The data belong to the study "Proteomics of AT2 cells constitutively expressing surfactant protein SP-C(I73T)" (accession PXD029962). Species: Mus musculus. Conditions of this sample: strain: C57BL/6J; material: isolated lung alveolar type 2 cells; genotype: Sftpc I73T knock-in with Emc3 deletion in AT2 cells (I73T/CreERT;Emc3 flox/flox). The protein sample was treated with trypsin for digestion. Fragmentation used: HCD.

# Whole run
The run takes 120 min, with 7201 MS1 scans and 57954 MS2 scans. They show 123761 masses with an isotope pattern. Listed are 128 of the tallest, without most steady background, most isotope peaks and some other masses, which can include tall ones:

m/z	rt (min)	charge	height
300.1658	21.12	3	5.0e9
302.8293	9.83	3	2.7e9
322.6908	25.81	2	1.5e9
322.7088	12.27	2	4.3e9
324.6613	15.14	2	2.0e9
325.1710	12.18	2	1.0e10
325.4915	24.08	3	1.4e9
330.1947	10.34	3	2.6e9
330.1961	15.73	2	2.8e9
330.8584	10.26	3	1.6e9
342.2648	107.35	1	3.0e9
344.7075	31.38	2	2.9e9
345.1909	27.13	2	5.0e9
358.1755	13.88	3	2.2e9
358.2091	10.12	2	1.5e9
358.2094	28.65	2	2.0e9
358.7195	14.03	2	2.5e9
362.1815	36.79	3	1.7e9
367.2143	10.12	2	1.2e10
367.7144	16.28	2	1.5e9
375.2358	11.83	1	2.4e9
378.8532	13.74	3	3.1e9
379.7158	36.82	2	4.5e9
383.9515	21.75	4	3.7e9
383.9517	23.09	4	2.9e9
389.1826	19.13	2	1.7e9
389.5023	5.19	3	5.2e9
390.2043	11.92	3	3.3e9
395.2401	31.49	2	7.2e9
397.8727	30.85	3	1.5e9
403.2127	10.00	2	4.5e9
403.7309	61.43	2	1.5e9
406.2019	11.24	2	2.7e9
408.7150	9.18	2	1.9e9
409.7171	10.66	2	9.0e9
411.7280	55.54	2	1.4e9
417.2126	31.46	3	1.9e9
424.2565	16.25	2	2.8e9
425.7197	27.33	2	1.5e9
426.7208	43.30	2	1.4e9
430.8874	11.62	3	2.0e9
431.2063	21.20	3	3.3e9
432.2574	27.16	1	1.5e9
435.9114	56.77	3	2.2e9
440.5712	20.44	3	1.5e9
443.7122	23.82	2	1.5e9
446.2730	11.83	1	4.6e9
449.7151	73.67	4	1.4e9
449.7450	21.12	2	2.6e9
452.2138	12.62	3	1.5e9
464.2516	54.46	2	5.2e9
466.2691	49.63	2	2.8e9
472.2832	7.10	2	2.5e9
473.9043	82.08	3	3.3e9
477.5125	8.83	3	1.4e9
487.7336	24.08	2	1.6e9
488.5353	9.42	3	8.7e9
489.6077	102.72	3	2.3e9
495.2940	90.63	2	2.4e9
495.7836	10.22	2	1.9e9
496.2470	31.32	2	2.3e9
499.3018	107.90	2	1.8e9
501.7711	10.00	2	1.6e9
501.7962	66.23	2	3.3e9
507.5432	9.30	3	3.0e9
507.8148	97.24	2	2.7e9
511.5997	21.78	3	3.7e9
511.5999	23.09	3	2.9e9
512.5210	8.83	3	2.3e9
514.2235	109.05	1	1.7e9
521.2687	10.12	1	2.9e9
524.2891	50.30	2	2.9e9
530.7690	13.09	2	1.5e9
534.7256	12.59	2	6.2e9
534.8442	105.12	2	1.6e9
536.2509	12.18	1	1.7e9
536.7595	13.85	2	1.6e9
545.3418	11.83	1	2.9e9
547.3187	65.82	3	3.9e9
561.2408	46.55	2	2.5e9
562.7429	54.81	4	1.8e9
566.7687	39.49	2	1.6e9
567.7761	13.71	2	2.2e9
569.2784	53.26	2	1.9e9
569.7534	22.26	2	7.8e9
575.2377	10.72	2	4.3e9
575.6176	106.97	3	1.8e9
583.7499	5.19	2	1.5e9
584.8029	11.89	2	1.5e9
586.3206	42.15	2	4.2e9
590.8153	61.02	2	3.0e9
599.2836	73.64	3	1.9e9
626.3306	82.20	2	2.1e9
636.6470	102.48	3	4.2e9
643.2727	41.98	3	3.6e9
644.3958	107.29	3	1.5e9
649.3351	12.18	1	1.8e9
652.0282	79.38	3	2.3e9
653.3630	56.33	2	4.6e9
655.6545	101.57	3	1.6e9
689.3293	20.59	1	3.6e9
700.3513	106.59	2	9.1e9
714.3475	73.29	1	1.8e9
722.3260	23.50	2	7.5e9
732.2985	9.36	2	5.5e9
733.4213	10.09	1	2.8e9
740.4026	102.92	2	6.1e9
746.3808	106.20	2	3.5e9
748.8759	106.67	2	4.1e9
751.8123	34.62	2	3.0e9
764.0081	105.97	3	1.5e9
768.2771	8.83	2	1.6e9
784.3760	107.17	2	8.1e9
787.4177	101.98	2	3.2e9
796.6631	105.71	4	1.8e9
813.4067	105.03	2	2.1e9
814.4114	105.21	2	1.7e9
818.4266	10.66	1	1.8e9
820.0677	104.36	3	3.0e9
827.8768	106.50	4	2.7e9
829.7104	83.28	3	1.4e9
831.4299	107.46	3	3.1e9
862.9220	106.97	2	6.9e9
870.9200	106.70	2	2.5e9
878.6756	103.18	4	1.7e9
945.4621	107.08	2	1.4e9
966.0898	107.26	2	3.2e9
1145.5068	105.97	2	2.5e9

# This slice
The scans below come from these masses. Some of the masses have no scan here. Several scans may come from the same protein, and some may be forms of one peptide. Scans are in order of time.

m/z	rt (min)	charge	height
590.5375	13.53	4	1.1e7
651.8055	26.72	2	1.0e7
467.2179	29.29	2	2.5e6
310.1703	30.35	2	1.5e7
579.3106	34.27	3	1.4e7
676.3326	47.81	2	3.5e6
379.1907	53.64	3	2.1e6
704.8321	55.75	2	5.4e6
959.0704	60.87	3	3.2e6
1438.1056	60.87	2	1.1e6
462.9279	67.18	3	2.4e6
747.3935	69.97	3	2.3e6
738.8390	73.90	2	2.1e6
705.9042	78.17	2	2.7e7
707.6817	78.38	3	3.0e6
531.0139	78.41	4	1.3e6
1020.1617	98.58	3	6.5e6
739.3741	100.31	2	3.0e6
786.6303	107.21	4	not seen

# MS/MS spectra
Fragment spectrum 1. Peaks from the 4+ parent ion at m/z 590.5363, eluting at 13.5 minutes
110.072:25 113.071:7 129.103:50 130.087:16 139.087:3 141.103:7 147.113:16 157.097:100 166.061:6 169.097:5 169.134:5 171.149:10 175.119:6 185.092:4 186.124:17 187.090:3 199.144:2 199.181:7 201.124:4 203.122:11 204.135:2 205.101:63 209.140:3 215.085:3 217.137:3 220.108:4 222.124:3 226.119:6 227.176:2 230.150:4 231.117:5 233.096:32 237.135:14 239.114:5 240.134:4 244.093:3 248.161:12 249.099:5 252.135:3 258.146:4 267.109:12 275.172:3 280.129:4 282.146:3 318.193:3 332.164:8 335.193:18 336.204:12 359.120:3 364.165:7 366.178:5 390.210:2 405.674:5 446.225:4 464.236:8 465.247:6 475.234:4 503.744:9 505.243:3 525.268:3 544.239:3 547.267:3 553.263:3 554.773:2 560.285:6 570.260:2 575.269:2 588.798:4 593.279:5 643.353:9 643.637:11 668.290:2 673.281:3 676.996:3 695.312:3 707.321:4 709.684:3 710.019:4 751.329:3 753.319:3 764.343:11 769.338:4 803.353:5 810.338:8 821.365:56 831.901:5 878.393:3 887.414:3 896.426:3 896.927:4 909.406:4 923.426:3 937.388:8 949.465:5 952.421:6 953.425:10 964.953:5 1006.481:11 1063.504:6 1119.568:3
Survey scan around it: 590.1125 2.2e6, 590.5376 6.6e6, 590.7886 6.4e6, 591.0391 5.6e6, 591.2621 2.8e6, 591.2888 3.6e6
Best candidate: TMVVHEK(+57.02)QDDLGKGGNEESTK
Assignment confidence: uncertain
From: Superoxide dismutase [Cu-Zn] (Sod1, P08228), if the peptide is right
Marked peaks: [(110.072, "imm. H"), (129.103, "y1-18"), (130.087, "y1-17"), (147.113, "y1"), (171.149, "internal-VV-28"), (186.124, "internal-GK"), (199.144, "internal-VV"), (203.122, "internal-MV-28"), (205.101, "a2"), (209.140, "internal-VH-28"), (215.085, "b2-18"), (230.150, "y2-18"), (231.117, "internal-MV"), (233.096, "b2"), (237.135, "internal-VH"), (239.114, "internal-HE-28"), (244.093, "internal-QD"), (248.161, "y2"), (249.099, "internal-HE-18"), (267.109, "internal-HE"), (332.164, "b3"), (335.193, "y3"), (336.204, "internal-VVH"), (359.120, "internal-QDD"), (366.178, "internal-VHE"), (446.225, "y4-18"), (464.236, "y4"), (465.247, "internal-VVHE"), (475.234, "y9^2"), (503.744, "y10^2"), (544.239, "internal-K(+57.02)QDD"), (560.285, "y11^2"), (575.269, "y5-18"), (593.279, "y5"), (643.637, "y17^3"), (707.321, "y6"), (709.684, "y19^3"), (710.019, "y19^3+i"), (764.343, "y7"), (803.353, "y8-18"), (821.365, "y8"), (831.901, "y15^2"), (887.414, "y16-18^2"), (896.426, "y16^2"), (896.927, "y16^2+i"), (949.465, "y9"), (964.953, "y17^2"), (1006.481, "y10"), (1119.568, "y11")]

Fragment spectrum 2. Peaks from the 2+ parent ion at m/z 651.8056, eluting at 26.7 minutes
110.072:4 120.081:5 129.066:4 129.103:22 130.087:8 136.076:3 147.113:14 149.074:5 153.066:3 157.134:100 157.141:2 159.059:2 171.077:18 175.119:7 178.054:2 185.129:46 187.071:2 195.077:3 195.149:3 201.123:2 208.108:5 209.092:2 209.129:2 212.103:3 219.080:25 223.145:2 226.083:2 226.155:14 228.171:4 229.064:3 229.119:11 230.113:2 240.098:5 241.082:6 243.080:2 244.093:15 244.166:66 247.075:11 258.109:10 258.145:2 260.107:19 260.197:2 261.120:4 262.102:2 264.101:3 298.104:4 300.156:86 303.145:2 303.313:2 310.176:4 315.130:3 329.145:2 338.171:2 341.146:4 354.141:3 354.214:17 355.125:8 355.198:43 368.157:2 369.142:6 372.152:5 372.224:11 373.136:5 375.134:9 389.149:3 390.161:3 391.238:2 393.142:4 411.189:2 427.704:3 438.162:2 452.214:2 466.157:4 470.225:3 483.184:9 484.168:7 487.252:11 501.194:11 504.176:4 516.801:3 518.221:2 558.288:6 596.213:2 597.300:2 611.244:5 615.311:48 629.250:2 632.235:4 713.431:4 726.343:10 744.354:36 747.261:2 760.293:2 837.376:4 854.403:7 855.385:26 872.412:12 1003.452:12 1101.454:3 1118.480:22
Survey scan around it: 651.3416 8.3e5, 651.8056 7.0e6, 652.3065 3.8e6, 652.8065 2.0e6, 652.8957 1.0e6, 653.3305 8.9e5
Best candidate: ALDMQEGADQPK
Assignment confidence: secure
From: 6-phosphofructo-2-kinase/fructose-2,6-bisphosphatase 2 (Pfkfb2, P70265)
Marked peaks: [(129.066, "internal-GA"), (129.103, "y1-18"), (130.087, "y1-17"), (147.113, "y1"), (157.134, "a2"), (185.129, "b2"), (187.071, "internal-EG"), (201.123, "internal-LD-28"), (219.080, "internal-DM-28"), (226.155, "y2-18"), (229.119, "internal-LD"), (230.113, "internal-QE-28"), (240.098, "internal-QE-18"), (244.093, "internal-DQ"), (244.166, "y2"), (247.075, "internal-DM"), (258.109, "internal-QE"), (260.107, "internal-MQ"), (300.156, "b3"), (315.130, "internal-QEG"), (341.146, "internal-DQP"), (354.214, "y3-18"), (355.198, "y3-17"), (372.152, "internal-GADQ"), (372.224, "y3"), (373.136, "internal-EGAD"), (375.134, "internal-DMQ"), (389.149, "internal-MQE"), (427.704, "y8-18^2"), (470.225, "y4-17"), (487.252, "y4"), (504.176, "internal-DMQE"), (558.288, "y5"), (597.300, "y6-18"), (615.311, "y6"), (726.343, "y7-18"), (744.354, "y7"), (854.403, "y8-18"), (855.385, "y8-17"), (872.412, "y8"), (1003.452, "y9"), (1101.454, "y10-17"), (1118.480, "y10")]

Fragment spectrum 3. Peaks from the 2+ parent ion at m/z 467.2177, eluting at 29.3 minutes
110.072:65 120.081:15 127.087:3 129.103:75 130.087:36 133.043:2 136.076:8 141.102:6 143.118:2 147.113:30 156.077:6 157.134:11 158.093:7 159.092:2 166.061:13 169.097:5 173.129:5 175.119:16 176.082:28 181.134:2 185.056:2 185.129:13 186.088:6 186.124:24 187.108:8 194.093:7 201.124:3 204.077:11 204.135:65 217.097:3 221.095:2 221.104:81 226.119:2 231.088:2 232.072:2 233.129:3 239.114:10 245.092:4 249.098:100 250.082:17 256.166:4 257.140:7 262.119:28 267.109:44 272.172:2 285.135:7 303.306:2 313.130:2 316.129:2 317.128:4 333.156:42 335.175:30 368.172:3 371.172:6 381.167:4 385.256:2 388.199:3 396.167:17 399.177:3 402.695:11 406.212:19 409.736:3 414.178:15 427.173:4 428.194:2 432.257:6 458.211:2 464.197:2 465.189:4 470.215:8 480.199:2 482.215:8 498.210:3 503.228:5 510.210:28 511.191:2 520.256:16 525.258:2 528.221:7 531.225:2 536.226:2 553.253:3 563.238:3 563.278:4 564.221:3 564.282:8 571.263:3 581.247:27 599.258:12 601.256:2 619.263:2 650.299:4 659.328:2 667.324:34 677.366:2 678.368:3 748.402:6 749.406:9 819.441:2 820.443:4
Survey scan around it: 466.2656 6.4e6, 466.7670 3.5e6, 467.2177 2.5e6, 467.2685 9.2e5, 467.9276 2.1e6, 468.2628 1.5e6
Best candidate: EHFNAMGK
Assignment confidence: secure
From: NADPH--cytochrome P450 reductase (Por, P37040)
Marked peaks: [(110.072, "imm. H"), (120.081, "imm. F"), (129.103, "y1-18"), (130.087, "y1-17"), (147.113, "y1"), (158.093, "internal-NA-28"), (186.088, "internal-NA"), (186.124, "y2-18"), (187.108, "y2-17"), (204.135, "y2"), (239.114, "a2"), (249.098, "b2-18"), (257.140, "internal-HF-28"), (262.119, "internal-FN"), (267.109, "b2"), (285.135, "internal-HF"), (317.128, "internal-NAM"), (333.156, "internal-FNA"), (335.175, "y3"), (388.199, "y4-18"), (396.167, "b3-18"), (399.177, "internal-HFN"), (402.695, "y7^2"), (406.212, "y4"), (414.178, "b3"), (458.211, "p-18^2"), (464.197, "internal-FNAM"), (470.215, "internal-HFNA"), (503.228, "y5-17"), (510.210, "b4-18"), (511.191, "b4-17"), (520.256, "y5"), (528.221, "b4"), (571.263, "a5"), (581.247, "b5-18"), (599.258, "b5"), (650.299, "y6-17"), (667.324, "y6")]

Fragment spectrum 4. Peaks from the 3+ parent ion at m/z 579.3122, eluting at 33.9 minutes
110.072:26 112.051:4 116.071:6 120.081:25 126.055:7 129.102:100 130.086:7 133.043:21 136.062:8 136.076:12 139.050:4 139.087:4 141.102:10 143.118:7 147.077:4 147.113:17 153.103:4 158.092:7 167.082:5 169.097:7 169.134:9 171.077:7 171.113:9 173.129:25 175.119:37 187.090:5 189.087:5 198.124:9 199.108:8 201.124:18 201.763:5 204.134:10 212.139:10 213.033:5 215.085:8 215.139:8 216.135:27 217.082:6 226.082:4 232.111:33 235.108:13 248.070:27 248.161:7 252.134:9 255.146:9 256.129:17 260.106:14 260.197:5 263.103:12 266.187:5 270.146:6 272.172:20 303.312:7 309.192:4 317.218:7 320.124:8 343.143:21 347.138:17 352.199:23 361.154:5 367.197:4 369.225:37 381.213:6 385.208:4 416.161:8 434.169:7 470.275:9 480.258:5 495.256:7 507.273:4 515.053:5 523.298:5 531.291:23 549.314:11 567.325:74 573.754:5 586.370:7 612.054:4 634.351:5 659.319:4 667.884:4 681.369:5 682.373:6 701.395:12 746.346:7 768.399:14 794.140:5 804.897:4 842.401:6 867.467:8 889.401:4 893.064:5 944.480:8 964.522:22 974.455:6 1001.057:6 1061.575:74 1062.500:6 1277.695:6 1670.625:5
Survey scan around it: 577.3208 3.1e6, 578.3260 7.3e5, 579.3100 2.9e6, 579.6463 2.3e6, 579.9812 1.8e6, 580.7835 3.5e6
Best candidate: ISC(+57.02)VSKPPVSNPTPPR
Assignment confidence: secure
From: Dual specificity mitogen-activated protein kinase kinase 3 (Map2k3, O09110)
Marked peaks: [(133.043, "imm. C(cam)"), (158.092, "y1-17"), (173.129, "a2"), (175.119, "y1"), (201.124, "b2"), (255.146, "y2-17"), (272.172, "y2"), (343.143, "b3-18"), (347.138, "internal-SC(+57.02)V"), (352.199, "y3-17"), (361.154, "b3"), (369.225, "y3"), (381.213, "internal-PPVS"), (434.169, "internal-SC(+57.02)VS"), (470.275, "y4"), (495.256, "internal-PPVSN"), (531.291, "y10^2"), (549.314, "y5-18"), (567.325, "y5"), (681.369, "y6"), (768.399, "y7"), (867.467, "y8"), (964.522, "y9"), (1061.575, "y10")]

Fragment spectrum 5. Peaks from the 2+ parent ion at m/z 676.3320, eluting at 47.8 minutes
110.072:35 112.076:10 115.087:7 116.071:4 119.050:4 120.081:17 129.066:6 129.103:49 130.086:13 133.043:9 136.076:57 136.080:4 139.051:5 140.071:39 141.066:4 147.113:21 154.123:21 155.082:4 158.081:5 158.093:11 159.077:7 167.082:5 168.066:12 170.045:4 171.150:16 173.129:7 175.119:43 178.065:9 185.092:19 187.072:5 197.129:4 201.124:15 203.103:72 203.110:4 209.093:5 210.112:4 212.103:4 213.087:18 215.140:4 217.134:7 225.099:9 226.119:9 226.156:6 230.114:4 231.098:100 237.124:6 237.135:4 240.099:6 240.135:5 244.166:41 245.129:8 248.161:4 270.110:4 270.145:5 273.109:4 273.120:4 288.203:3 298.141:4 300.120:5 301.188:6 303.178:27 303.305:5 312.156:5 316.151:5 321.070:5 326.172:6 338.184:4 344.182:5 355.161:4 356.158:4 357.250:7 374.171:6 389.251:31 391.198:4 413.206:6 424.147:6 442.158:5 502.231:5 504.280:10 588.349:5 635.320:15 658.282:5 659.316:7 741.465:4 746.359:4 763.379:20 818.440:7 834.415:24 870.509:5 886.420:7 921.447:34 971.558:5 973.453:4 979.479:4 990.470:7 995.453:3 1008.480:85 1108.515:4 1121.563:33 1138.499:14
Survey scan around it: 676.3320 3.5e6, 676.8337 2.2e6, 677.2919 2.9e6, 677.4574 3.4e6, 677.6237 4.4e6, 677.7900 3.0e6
Best candidate: TEISSAQMDTIR
Assignment confidence: secure
From: SH2 domain-containing protein 4A (Sh2d4a, Q9D7V1)
Marked peaks: [(141.066, "internal-SA-18"), (158.093, "y1-17"), (159.077, "internal-SA"), (173.129, "internal-IS-28"), (175.119, "y1"), (197.129, "internal-TI-18"), (201.124, "internal-IS"), (203.103, "a2"), (213.087, "b2-18"), (215.140, "internal-TI"), (231.098, "b2"), (288.203, "y2"), (326.172, "b3-18"), (344.182, "b3"), (389.251, "y3"), (413.206, "b4-18"), (504.280, "y4"), (635.320, "y5"), (763.379, "y6"), (834.415, "y7"), (921.447, "y8"), (990.470, "y9-18"), (1008.480, "y9"), (1121.563, "y10")]

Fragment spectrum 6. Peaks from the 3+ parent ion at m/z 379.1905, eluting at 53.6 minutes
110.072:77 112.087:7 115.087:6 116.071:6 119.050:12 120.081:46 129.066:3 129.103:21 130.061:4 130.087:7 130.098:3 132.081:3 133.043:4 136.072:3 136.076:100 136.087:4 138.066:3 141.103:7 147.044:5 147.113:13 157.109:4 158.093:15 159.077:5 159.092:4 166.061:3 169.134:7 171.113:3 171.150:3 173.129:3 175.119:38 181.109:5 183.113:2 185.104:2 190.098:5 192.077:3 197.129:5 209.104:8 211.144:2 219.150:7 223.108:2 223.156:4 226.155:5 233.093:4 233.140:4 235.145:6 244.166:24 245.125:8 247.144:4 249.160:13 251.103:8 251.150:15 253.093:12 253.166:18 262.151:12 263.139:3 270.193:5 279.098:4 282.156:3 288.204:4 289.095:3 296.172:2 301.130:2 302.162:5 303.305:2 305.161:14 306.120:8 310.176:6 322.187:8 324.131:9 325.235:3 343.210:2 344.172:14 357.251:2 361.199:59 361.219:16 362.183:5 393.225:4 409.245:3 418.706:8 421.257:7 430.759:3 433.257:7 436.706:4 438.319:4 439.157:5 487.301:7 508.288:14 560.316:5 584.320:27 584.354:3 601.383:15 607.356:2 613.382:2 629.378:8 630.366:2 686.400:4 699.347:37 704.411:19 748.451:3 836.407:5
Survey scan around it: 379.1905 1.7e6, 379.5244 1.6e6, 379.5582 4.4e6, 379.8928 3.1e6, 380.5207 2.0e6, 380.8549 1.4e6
Best candidate: IDAHDYVFR
Assignment confidence: secure
From: Alpha-N-acetylgalactosaminide alpha-2,6-sialyltransferase 2 (St6galnac2, P70277)
Marked peaks: [(110.072, "imm. H"), (112.087, "imm. R-17"), (120.081, "imm. F"), (136.076, "imm. Y"), (157.109, "y1-18"), (158.093, "y1-17"), (175.119, "y1"), (305.161, "y2-17"), (322.187, "y2"), (324.131, "internal-DAH"), (418.706, "y6^2"), (421.257, "y3"), (439.157, "internal-DAHD"), (584.320, "y4"), (699.347, "y5"), (836.407, "y6")]
Apparently also in the isolation window: YIRPVFVSR (3+, m/z 379.56): y2 262.151, y3 361.219, b3 433.257, y4 508.288, y5 607.356, b5 629.378, y6 704.411

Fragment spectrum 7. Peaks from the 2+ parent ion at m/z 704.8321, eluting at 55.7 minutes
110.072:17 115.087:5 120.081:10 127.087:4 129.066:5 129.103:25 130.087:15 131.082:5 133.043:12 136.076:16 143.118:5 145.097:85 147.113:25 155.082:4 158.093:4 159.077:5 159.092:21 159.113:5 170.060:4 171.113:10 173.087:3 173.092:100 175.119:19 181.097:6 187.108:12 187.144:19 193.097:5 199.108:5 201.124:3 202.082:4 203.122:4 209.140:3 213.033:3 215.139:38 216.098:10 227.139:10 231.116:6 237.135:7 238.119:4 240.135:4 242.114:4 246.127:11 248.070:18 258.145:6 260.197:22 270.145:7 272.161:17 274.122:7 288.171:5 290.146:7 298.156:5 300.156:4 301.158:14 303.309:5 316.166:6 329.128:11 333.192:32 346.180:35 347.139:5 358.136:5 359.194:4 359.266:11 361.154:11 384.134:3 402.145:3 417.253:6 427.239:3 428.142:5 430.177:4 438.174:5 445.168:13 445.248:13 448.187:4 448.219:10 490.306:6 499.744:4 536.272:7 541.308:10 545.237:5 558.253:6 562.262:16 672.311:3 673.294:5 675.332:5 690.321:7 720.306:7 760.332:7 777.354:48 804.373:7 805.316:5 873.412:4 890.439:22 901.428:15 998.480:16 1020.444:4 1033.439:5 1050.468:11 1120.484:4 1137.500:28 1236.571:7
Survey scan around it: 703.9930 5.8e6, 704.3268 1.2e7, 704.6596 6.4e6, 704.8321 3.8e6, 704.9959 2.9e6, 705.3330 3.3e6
Best candidate: TAVSC(+57.02)LSQNDWK
Assignment confidence: secure
From: DCN1-like protein 1 (Dcun1d1, Q9QZ73)
Marked peaks: [(129.103, "y1-18"), (130.087, "y1-17"), (133.043, "imm. C(cam)"), (143.118, "internal-AV-28"), (145.097, "a2"), (147.113, "y1"), (155.082, "b2-18"), (159.092, "imm. W"), (159.113, "internal-VS-28"), (171.113, "internal-AV"), (173.092, "b2"), (187.108, "internal-VS"), (201.124, "internal-LS"), (216.098, "internal-SQ"), (240.135, "internal-AVS-18"), (246.127, "internal-C(+57.02)L-28"), (248.070, "internal-SC(+57.02)"), (258.145, "internal-AVS"), (272.161, "b3"), (274.122, "internal-C(+57.02)L"), (316.166, "y2-17"), (329.128, "internal-VSC(+57.02)-18"), (333.192, "y2"), (347.139, "internal-VSC(+57.02)"), (358.136, "internal-QND"), (359.194, "b4"), (361.154, "internal-SC(+57.02)L"), (445.168, "internal-SQND"), (448.187, "internal-SC(+57.02)LS"), (448.219, "y3"), (545.237, "y4-17"), (562.262, "y4"), (672.311, "y5-18"), (673.294, "y5-17"), (690.321, "y5"), (760.332, "y6-17"), (777.354, "y6"), (873.412, "y7-17"), (890.439, "y7"), (1033.439, "y8-17"), (1050.468, "y8"), (1120.484, "y9-17"), (1137.500, "y9"), (1236.571, "y10")]

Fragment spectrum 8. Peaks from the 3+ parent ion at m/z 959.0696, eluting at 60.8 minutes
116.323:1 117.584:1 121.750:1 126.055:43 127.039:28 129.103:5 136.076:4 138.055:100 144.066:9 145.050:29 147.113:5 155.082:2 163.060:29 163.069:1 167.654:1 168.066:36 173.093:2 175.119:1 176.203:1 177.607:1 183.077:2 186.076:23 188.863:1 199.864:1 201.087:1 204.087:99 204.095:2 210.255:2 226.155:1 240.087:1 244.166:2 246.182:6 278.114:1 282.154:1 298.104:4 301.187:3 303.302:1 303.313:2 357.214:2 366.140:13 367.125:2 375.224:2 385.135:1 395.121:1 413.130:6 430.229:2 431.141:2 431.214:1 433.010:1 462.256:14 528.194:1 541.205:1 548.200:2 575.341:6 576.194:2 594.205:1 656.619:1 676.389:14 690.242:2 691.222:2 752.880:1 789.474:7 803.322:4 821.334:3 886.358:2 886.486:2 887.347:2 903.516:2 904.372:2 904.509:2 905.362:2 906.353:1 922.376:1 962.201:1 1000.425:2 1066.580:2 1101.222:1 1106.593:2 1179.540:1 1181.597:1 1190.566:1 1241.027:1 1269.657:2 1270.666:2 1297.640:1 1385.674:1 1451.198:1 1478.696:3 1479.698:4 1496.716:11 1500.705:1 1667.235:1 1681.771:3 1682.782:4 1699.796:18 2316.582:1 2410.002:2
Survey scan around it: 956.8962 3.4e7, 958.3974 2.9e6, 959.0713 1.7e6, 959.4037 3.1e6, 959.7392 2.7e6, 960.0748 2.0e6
Best candidate: EADDYN(+1378.48)LTISEVK
Assignment confidence: probable
From: Mucin-1 (Muc1, Q02496)
Marked peaks: [(129.103, "y1-18"), (136.076, "imm. Y"), (138.055, "HexNAc fragment oxonium"), (144.066, "HexNAc fragment oxonium"), (147.113, "y1"), (168.066, "HexNAc-2H2O oxonium"), (173.093, "a2"), (183.077, "b2-18"), (186.076, "HexNAc-H2O oxonium"), (201.087, "b2"), (204.087, "HexNAc oxonium"), (246.182, "y2"), (278.114, "internal-YN"), (298.104, "b3-18"), (357.214, "y3-18"), (366.140, "HexHexNAc oxonium"), (375.224, "y3"), (413.130, "b4-18"), (431.141, "b4"), (431.214, "internal-TISE"), (462.256, "y4"), (528.194, "Hex2HexNAc oxonium"), (575.341, "y5"), (576.194, "b5-18"), (594.205, "b5"), (676.389, "y6"), (690.242, "b6-18"), (691.222, "b6-17"), (789.474, "y7"), (803.322, "b7-18"), (821.334, "b7"), (886.486, "y8-17"), (903.516, "y8"), (904.372, "b8-18"), (922.376, "b8"), (1066.580, "y9"), (1181.597, "y10"), (1496.716, "Y0"), (1699.796, "Y1")]

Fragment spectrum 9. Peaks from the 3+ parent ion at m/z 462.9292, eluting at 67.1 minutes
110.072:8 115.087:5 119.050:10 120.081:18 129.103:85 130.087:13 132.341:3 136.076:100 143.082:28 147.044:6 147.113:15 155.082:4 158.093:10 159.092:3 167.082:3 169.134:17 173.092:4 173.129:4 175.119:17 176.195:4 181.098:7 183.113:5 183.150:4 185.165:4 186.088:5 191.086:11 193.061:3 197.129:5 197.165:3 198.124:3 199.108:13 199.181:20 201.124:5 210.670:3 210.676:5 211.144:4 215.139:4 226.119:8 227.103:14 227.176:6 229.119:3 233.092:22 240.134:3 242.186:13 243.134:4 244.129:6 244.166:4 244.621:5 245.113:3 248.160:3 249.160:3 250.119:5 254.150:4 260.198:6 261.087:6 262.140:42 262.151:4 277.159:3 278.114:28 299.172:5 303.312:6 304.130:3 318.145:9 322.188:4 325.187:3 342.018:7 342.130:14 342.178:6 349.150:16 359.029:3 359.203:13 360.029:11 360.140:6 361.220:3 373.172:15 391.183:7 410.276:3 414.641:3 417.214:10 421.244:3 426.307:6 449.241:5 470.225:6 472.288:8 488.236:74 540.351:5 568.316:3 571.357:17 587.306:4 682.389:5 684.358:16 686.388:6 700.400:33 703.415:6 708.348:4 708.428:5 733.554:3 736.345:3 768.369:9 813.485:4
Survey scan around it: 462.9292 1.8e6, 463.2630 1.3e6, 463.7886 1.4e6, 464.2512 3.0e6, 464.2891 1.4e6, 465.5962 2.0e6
Best candidate: YNALKIPVPEDK
Assignment confidence: secure
From: ATP synthase peripheral stalk subunit d, mitochondrial (Atp5pd, Q9DCX2)
Marked peaks: [(129.103, "y1-18"), (130.087, "y1-17"), (136.076, "imm. Y"), (147.113, "y1"), (244.129, "y2-18"), (244.621, "y4^2"), (245.113, "y2-17"), (250.119, "a2"), (261.087, "b2-17"), (262.140, "y2"), (278.114, "b2"), (299.172, "internal-NAL"), (342.130, "internal-PED"), (349.150, "b3"), (373.172, "y3-18"), (391.183, "y3"), (426.307, "internal-ALKI"), (470.225, "y4-18"), (488.236, "y4"), (587.306, "y5"), (684.358, "y6"), (686.388, "b6-17"), (703.415, "b6")]

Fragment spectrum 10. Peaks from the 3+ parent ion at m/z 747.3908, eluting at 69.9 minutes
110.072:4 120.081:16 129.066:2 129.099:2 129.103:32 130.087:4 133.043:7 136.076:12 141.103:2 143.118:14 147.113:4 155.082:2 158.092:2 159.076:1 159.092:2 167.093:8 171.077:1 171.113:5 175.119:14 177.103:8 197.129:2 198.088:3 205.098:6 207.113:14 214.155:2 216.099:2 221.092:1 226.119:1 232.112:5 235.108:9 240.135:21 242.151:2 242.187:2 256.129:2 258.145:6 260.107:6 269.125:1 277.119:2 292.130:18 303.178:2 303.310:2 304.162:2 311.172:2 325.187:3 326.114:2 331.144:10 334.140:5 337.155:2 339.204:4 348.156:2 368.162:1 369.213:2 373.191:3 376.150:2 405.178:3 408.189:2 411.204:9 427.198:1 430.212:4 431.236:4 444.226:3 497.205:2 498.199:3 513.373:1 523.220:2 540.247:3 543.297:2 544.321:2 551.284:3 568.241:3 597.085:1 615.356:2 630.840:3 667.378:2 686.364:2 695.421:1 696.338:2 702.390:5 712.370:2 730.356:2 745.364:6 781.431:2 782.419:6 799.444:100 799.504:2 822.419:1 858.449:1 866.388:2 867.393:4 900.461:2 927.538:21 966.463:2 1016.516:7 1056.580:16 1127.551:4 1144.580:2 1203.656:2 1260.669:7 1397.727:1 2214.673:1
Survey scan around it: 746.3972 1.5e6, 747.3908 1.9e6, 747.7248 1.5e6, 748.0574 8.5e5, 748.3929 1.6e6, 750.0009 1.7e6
Best candidate: AVC(+57.02)VLKGDGPVQGTIH(+57.02)FEQK
Assignment confidence: favoured
From: Superoxide dismutase [Cu-Zn] (Sod1, P08228), if the peptide is right
Marked peaks: [(110.072, "imm. H"), (120.081, "imm. F"), (129.103, "y1-18"), (130.087, "y1-17"), (133.043, "imm. C(cam)"), (143.118, "a2"), (147.113, "y1"), (171.113, "b2"), (258.145, "y2-17"), (331.144, "b3"), (430.212, "b4"), (543.297, "b5"), (551.284, "y4"), (745.364, "y5"), (858.449, "y6"), (900.461, "b9"), (1016.516, "y8"), (1127.551, "y9-17"), (1144.580, "y9"), (1397.727, "y12")]

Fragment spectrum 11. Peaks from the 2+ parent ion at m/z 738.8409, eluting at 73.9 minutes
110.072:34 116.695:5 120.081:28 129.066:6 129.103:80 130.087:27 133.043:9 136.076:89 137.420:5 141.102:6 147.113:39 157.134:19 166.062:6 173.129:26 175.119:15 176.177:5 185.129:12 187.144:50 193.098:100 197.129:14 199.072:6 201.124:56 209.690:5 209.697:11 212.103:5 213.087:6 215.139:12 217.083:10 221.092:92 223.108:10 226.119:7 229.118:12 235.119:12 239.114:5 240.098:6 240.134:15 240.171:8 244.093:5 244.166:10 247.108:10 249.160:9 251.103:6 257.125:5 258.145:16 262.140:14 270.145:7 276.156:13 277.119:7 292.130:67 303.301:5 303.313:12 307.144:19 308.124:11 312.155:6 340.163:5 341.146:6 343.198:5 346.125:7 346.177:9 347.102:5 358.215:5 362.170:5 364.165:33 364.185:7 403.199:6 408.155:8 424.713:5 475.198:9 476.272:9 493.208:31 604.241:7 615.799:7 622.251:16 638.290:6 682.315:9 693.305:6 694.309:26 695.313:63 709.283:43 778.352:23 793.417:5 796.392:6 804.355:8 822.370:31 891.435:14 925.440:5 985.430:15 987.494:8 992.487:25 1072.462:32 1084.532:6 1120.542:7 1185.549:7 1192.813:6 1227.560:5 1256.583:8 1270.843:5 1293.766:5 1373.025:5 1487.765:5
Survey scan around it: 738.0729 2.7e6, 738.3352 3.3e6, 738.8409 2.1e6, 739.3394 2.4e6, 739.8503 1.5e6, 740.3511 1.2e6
Best candidate: GYALSYLSEEGC(+57.02)K
Assignment confidence: secure
From: SH2 domain-containing protein 4A (Sh2d4a, Q9D7V1)
Marked peaks: [(129.103, "y1-18"), (130.087, "y1-17"), (133.043, "imm. C(cam)"), (136.076, "imm. Y"), (147.113, "y1"), (157.134, "internal-AL-28"), (173.129, "internal-LS-28"), (185.129, "internal-AL"), (193.098, "a2"), (199.072, "internal-SE-18"), (201.124, "internal-LS"), (217.083, "internal-SE"), (221.092, "b2"), (223.108, "internal-SY-28"), (251.103, "internal-SY"), (292.130, "b3"), (307.144, "y2"), (346.125, "internal-SEE"), (346.177, "internal-LSY-18"), (347.102, "internal-EGC(+57.02)"), (364.165, "y3"), (364.185, "internal-LSY"), (475.198, "y4-18"), (493.208, "y4"), (604.241, "y5-18"), (622.251, "y5"), (709.283, "y6"), (804.355, "y7-18"), (822.370, "y7"), (985.430, "y8"), (1072.462, "y9"), (1185.549, "y10"), (1256.583, "y11")]

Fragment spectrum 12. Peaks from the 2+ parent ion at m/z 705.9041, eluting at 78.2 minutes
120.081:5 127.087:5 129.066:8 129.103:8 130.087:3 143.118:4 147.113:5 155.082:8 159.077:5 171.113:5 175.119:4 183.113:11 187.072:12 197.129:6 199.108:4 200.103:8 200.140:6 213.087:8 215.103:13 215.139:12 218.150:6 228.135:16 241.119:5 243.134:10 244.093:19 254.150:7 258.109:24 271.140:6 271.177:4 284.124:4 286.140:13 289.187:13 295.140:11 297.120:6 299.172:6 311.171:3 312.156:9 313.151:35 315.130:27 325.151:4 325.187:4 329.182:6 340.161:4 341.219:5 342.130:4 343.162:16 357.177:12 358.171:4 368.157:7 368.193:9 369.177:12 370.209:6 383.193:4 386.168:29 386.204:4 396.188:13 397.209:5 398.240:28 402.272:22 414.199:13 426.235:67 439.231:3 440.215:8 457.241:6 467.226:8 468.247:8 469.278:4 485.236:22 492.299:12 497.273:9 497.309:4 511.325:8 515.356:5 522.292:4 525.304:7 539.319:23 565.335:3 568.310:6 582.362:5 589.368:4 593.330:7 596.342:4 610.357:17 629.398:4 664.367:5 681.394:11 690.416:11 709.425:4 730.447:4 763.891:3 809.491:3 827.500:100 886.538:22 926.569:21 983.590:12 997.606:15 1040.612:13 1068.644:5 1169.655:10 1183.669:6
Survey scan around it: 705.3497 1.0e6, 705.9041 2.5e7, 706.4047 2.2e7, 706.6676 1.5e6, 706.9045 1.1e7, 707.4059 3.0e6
Best candidate: GAVDAAVPTNIIAAK
Assignment confidence: secure
From: V-type proton ATPase subunit H (Atp6v1h, Q8BVE3)
Marked peaks: [(129.066, "b2"), (129.103, "y1-18"), (130.087, "y1-17"), (147.113, "y1"), (200.140, "a3"), (218.150, "y2"), (228.135, "b3"), (258.109, "internal-DAA"), (271.177, "y3-18"), (286.140, "internal-AVD"), (289.187, "y3"), (295.140, "internal-PTN-18"), (311.171, "internal-TNI-18"), (313.151, "internal-PTN"), (325.151, "b4-18"), (329.182, "internal-TNI"), (341.219, "internal-NII"), (343.162, "b4"), (357.177, "internal-AVDA"), (386.204, "a5"), (396.188, "b5-18"), (402.272, "y4"), (414.199, "b5"), (426.235, "internal-PTNI"), (457.241, "a6"), (467.226, "b6-18"), (485.236, "b6"), (515.356, "y5"), (539.319, "internal-PTNII"), (610.357, "internal-PTNIIA"), (629.398, "y6"), (730.447, "y7"), (809.491, "y8-18"), (827.500, "y8"), (926.569, "y9"), (997.606, "y10"), (1068.644, "y11"), (1183.669, "y12")]
Apparently also in the isolation window: LEEGPPVTTVLTR (2+, m/z 706.40): y1 175.119, b2 243.134, y5 589.368, y6 690.416, y8 886.538, y9 983.590, y10 1040.612, y11 1169.655

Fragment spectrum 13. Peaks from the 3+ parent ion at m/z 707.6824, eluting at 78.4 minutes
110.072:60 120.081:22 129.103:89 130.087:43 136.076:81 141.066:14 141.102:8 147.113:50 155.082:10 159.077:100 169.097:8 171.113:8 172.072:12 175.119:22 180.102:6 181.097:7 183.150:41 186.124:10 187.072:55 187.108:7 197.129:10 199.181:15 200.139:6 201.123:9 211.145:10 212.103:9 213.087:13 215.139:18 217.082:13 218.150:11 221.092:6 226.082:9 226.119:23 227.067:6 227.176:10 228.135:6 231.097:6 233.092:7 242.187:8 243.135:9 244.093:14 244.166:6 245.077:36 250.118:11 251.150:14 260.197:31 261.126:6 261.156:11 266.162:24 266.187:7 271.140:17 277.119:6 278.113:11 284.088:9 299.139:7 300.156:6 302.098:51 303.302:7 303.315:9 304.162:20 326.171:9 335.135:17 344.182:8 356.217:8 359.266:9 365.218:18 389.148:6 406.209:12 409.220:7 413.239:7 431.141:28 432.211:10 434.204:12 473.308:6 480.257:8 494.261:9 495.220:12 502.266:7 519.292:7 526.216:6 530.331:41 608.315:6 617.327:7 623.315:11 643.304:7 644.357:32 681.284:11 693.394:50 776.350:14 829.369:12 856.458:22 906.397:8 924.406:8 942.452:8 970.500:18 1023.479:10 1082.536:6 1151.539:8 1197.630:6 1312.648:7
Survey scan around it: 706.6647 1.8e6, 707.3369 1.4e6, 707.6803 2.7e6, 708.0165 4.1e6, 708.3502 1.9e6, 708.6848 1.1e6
Best candidate: DADEIHKDVQNYYGNVLK
Assignment confidence: secure
From: Arsenite methyltransferase (As3mt, Q91WU5)
Marked peaks: [(110.072, "imm. H"), (129.103, "y1-18"), (130.087, "y1-17"), (136.076, "imm. Y"), (147.113, "y1"), (159.077, "a2"), (172.072, "internal-GN"), (187.072, "b2"), (200.139, "internal-VQ-28"), (215.139, "internal-EI-28"), (217.082, "internal-DE-28"), (221.092, "internal-YG"), (227.067, "internal-DE-18"), (228.135, "internal-VQ"), (242.187, "y2-18"), (243.135, "internal-EI"), (245.077, "internal-DE"), (250.118, "internal-NY-28"), (251.150, "internal-IH"), (260.197, "y2"), (266.162, "internal-HK"), (271.140, "internal-GNV"), (278.113, "internal-NY"), (284.088, "b3-18"), (302.098, "b3"), (335.135, "internal-YGN"), (359.266, "y3"), (431.141, "b4"), (434.204, "internal-YGNV"), (473.308, "y4"), (480.257, "internal-HKDV"), (495.220, "internal-DEIH"), (526.216, "b5-18"), (530.331, "y5"), (681.284, "b6"), (693.394, "y6"), (856.458, "y7"), (906.397, "b8-18"), (924.406, "b8"), (970.500, "y8"), (1023.479, "b9"), (1151.539, "b10"), (1197.630, "y10"), (1312.648, "y11")]

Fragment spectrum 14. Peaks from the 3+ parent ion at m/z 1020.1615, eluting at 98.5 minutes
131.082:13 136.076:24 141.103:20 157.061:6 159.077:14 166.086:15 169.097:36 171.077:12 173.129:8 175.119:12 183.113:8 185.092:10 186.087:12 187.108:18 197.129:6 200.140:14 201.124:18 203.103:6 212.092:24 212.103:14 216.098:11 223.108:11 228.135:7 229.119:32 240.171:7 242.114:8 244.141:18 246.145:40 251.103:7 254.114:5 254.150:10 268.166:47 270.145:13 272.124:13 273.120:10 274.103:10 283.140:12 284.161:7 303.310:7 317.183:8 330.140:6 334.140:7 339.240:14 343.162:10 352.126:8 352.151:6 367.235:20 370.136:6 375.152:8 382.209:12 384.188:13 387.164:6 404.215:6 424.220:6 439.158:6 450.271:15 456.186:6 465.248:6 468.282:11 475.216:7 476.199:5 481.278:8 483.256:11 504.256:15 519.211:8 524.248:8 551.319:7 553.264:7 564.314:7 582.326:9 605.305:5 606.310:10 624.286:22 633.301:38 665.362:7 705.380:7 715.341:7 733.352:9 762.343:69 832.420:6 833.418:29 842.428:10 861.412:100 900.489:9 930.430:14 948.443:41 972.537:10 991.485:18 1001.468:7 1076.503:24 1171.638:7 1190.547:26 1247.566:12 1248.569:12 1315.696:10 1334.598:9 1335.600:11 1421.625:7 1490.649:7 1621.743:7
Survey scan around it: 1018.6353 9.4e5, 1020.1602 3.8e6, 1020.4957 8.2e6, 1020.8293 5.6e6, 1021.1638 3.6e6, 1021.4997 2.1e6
Best candidate: RSPYEEVSAGNGSSSLSYTNPAVVTTSANL
Assignment confidence: secure
From: Mucin-1 (Muc1, Q02496)
Marked peaks: [(136.076, "imm. Y"), (216.098, "internal-SAG"), (228.135, "y2-18"), (229.119, "y2-17"), (244.141, "b2"), (246.145, "y2"), (268.166, "internal-PAV"), (273.120, "internal-SAN"), (283.140, "internal-NPA"), (317.183, "y3"), (330.140, "internal-SAGN"), (334.140, "internal-SYT-18"), (352.151, "internal-SYT"), (367.235, "internal-PAVV"), (382.209, "internal-NPAV"), (384.188, "internal-TNPA"), (404.215, "y4"), (468.282, "internal-PAVVT"), (504.256, "b4"), (519.211, "internal-PYEE"), (605.305, "a5"), (606.310, "y6"), (624.286, "b12^2"), (633.301, "b5"), (705.380, "y7"), (762.343, "b6"), (833.418, "a7"), (861.412, "b7"), (930.430, "b8-18"), (948.443, "b8"), (972.537, "y10"), (1001.468, "b9-18"), (1076.503, "b10"), (1190.547, "b11"), (1247.566, "b12"), (1248.569, "b12+i"), (1334.598, "b13"), (1335.600, "b13+i"), (1421.625, "b14"), (1490.649, "b15-18"), (1621.743, "b16")]

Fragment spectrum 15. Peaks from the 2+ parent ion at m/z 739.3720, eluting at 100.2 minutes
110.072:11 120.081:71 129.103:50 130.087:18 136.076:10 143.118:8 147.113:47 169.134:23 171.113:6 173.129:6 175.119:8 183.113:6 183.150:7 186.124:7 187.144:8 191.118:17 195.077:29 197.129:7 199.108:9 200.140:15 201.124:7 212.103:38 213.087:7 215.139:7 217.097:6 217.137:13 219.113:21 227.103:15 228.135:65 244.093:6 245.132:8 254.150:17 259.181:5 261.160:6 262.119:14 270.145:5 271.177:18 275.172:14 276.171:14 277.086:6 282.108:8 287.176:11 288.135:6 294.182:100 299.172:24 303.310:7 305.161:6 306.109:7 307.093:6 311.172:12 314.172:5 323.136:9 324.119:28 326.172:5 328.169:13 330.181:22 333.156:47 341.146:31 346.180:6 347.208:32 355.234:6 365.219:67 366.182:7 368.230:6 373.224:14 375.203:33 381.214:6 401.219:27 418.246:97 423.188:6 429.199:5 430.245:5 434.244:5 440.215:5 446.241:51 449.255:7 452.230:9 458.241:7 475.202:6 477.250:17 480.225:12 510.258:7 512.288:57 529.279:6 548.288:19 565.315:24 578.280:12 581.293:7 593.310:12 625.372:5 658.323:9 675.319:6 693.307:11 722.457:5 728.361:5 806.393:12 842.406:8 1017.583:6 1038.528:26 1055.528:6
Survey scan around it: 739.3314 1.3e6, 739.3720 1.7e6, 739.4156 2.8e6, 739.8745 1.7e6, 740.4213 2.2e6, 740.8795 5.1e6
Best candidate: NPEVPVNFAEFSK
Assignment confidence: secure
From: High mobility group protein B3 (Hmgb3, O54879)
Marked peaks: [(120.081, "imm. F"), (129.103, "y1-18"), (130.087, "y1-17"), (147.113, "y1"), (195.077, "b2-17"), (212.103, "b2"), (311.172, "internal-PVN"), (323.136, "b3-18"), (324.119, "b3-17"), (326.172, "internal-PEV"), (333.156, "internal-NFA"), (341.146, "b3"), (381.214, "y3"), (423.188, "b4-17"), (440.215, "b4"), (458.241, "internal-PVNF"), (510.258, "y4"), (529.279, "internal-PVNFA"), (581.293, "y5"), (658.323, "internal-PVNFAE"), (728.361, "y6"), (842.406, "y7"), (1038.528, "y9")]

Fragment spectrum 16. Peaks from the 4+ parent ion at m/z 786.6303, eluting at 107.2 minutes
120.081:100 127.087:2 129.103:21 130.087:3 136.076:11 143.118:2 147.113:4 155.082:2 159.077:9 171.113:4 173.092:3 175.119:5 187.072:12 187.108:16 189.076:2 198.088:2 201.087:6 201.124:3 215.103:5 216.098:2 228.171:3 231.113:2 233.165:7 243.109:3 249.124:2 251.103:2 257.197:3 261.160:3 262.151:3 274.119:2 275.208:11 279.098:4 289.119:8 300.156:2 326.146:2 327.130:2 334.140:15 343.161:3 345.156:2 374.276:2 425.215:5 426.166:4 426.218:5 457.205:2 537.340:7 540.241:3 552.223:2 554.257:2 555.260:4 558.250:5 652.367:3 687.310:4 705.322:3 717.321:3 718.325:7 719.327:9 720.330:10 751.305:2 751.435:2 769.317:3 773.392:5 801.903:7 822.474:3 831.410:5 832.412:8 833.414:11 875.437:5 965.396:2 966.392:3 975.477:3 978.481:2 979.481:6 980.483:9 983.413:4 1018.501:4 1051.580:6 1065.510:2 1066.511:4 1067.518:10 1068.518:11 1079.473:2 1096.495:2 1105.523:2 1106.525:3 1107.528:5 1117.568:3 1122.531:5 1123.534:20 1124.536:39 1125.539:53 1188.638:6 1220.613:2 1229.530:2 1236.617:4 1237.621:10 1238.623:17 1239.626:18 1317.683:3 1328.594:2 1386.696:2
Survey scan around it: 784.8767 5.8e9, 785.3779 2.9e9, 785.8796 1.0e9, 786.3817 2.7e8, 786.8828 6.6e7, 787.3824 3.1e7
Best candidate: not identified

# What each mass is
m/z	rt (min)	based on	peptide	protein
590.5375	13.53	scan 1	TMVVHEK(+57.02)QDDLGKGGNEESTK (uncertain)	Sod1, if the peptide is right
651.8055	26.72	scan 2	ALDMQEGADQPK	Pfkfb2
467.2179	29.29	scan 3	EHFNAMGK	Por
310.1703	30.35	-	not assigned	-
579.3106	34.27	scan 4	ISC(+57.02)VSKPPVSNPTPPR	Map2k3
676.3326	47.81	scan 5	TEISSAQMDTIR	Sh2d4a
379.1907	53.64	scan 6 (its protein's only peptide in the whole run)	IDAHDYVFR	St6galnac2 (rests on one peptide)
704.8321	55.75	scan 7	TAVSC(+57.02)LSQNDWK	Dcun1d1
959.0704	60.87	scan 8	EADDYN(+1378.48)LTISEVK	Muc1
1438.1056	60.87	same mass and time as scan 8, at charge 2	EADDYN(+1378.48)LTISEVK	Muc1
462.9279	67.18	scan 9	YNALKIPVPEDK	Atp5pd
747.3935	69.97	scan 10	AVC(+57.02)VLKGDGPVQGTIH(+57.02)FEQK (uncertain)	Sod1, if the peptide is right
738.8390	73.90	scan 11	GYALSYLSEEGC(+57.02)K	Sh2d4a
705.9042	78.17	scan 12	GAVDAAVPTNIIAAK	Atp6v1h
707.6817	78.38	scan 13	DADEIHKDVQNYYGNVLK	As3mt
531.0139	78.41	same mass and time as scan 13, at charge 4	DADEIHKDVQNYYGNVLK	As3mt
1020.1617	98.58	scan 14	RSPYEEVSAGNGSSSLSYTNPAVVTTSANL	Muc1
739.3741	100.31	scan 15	NPEVPVNFAEFSK	Hmgb3
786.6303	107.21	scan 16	not assigned	-

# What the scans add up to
- Scans 5 and 11: 2 peptides of SH2 domain-containing protein 4A (Sh2d4a, Q9D7V1). These scans cover residues 281-292 and 347-359 of its 421 residues.
- Scans 8 and 14: 2 peptides of Mucin-1 (Muc1, Q02496). These scans cover residues 503-515 and 601-630 of its 630 residues.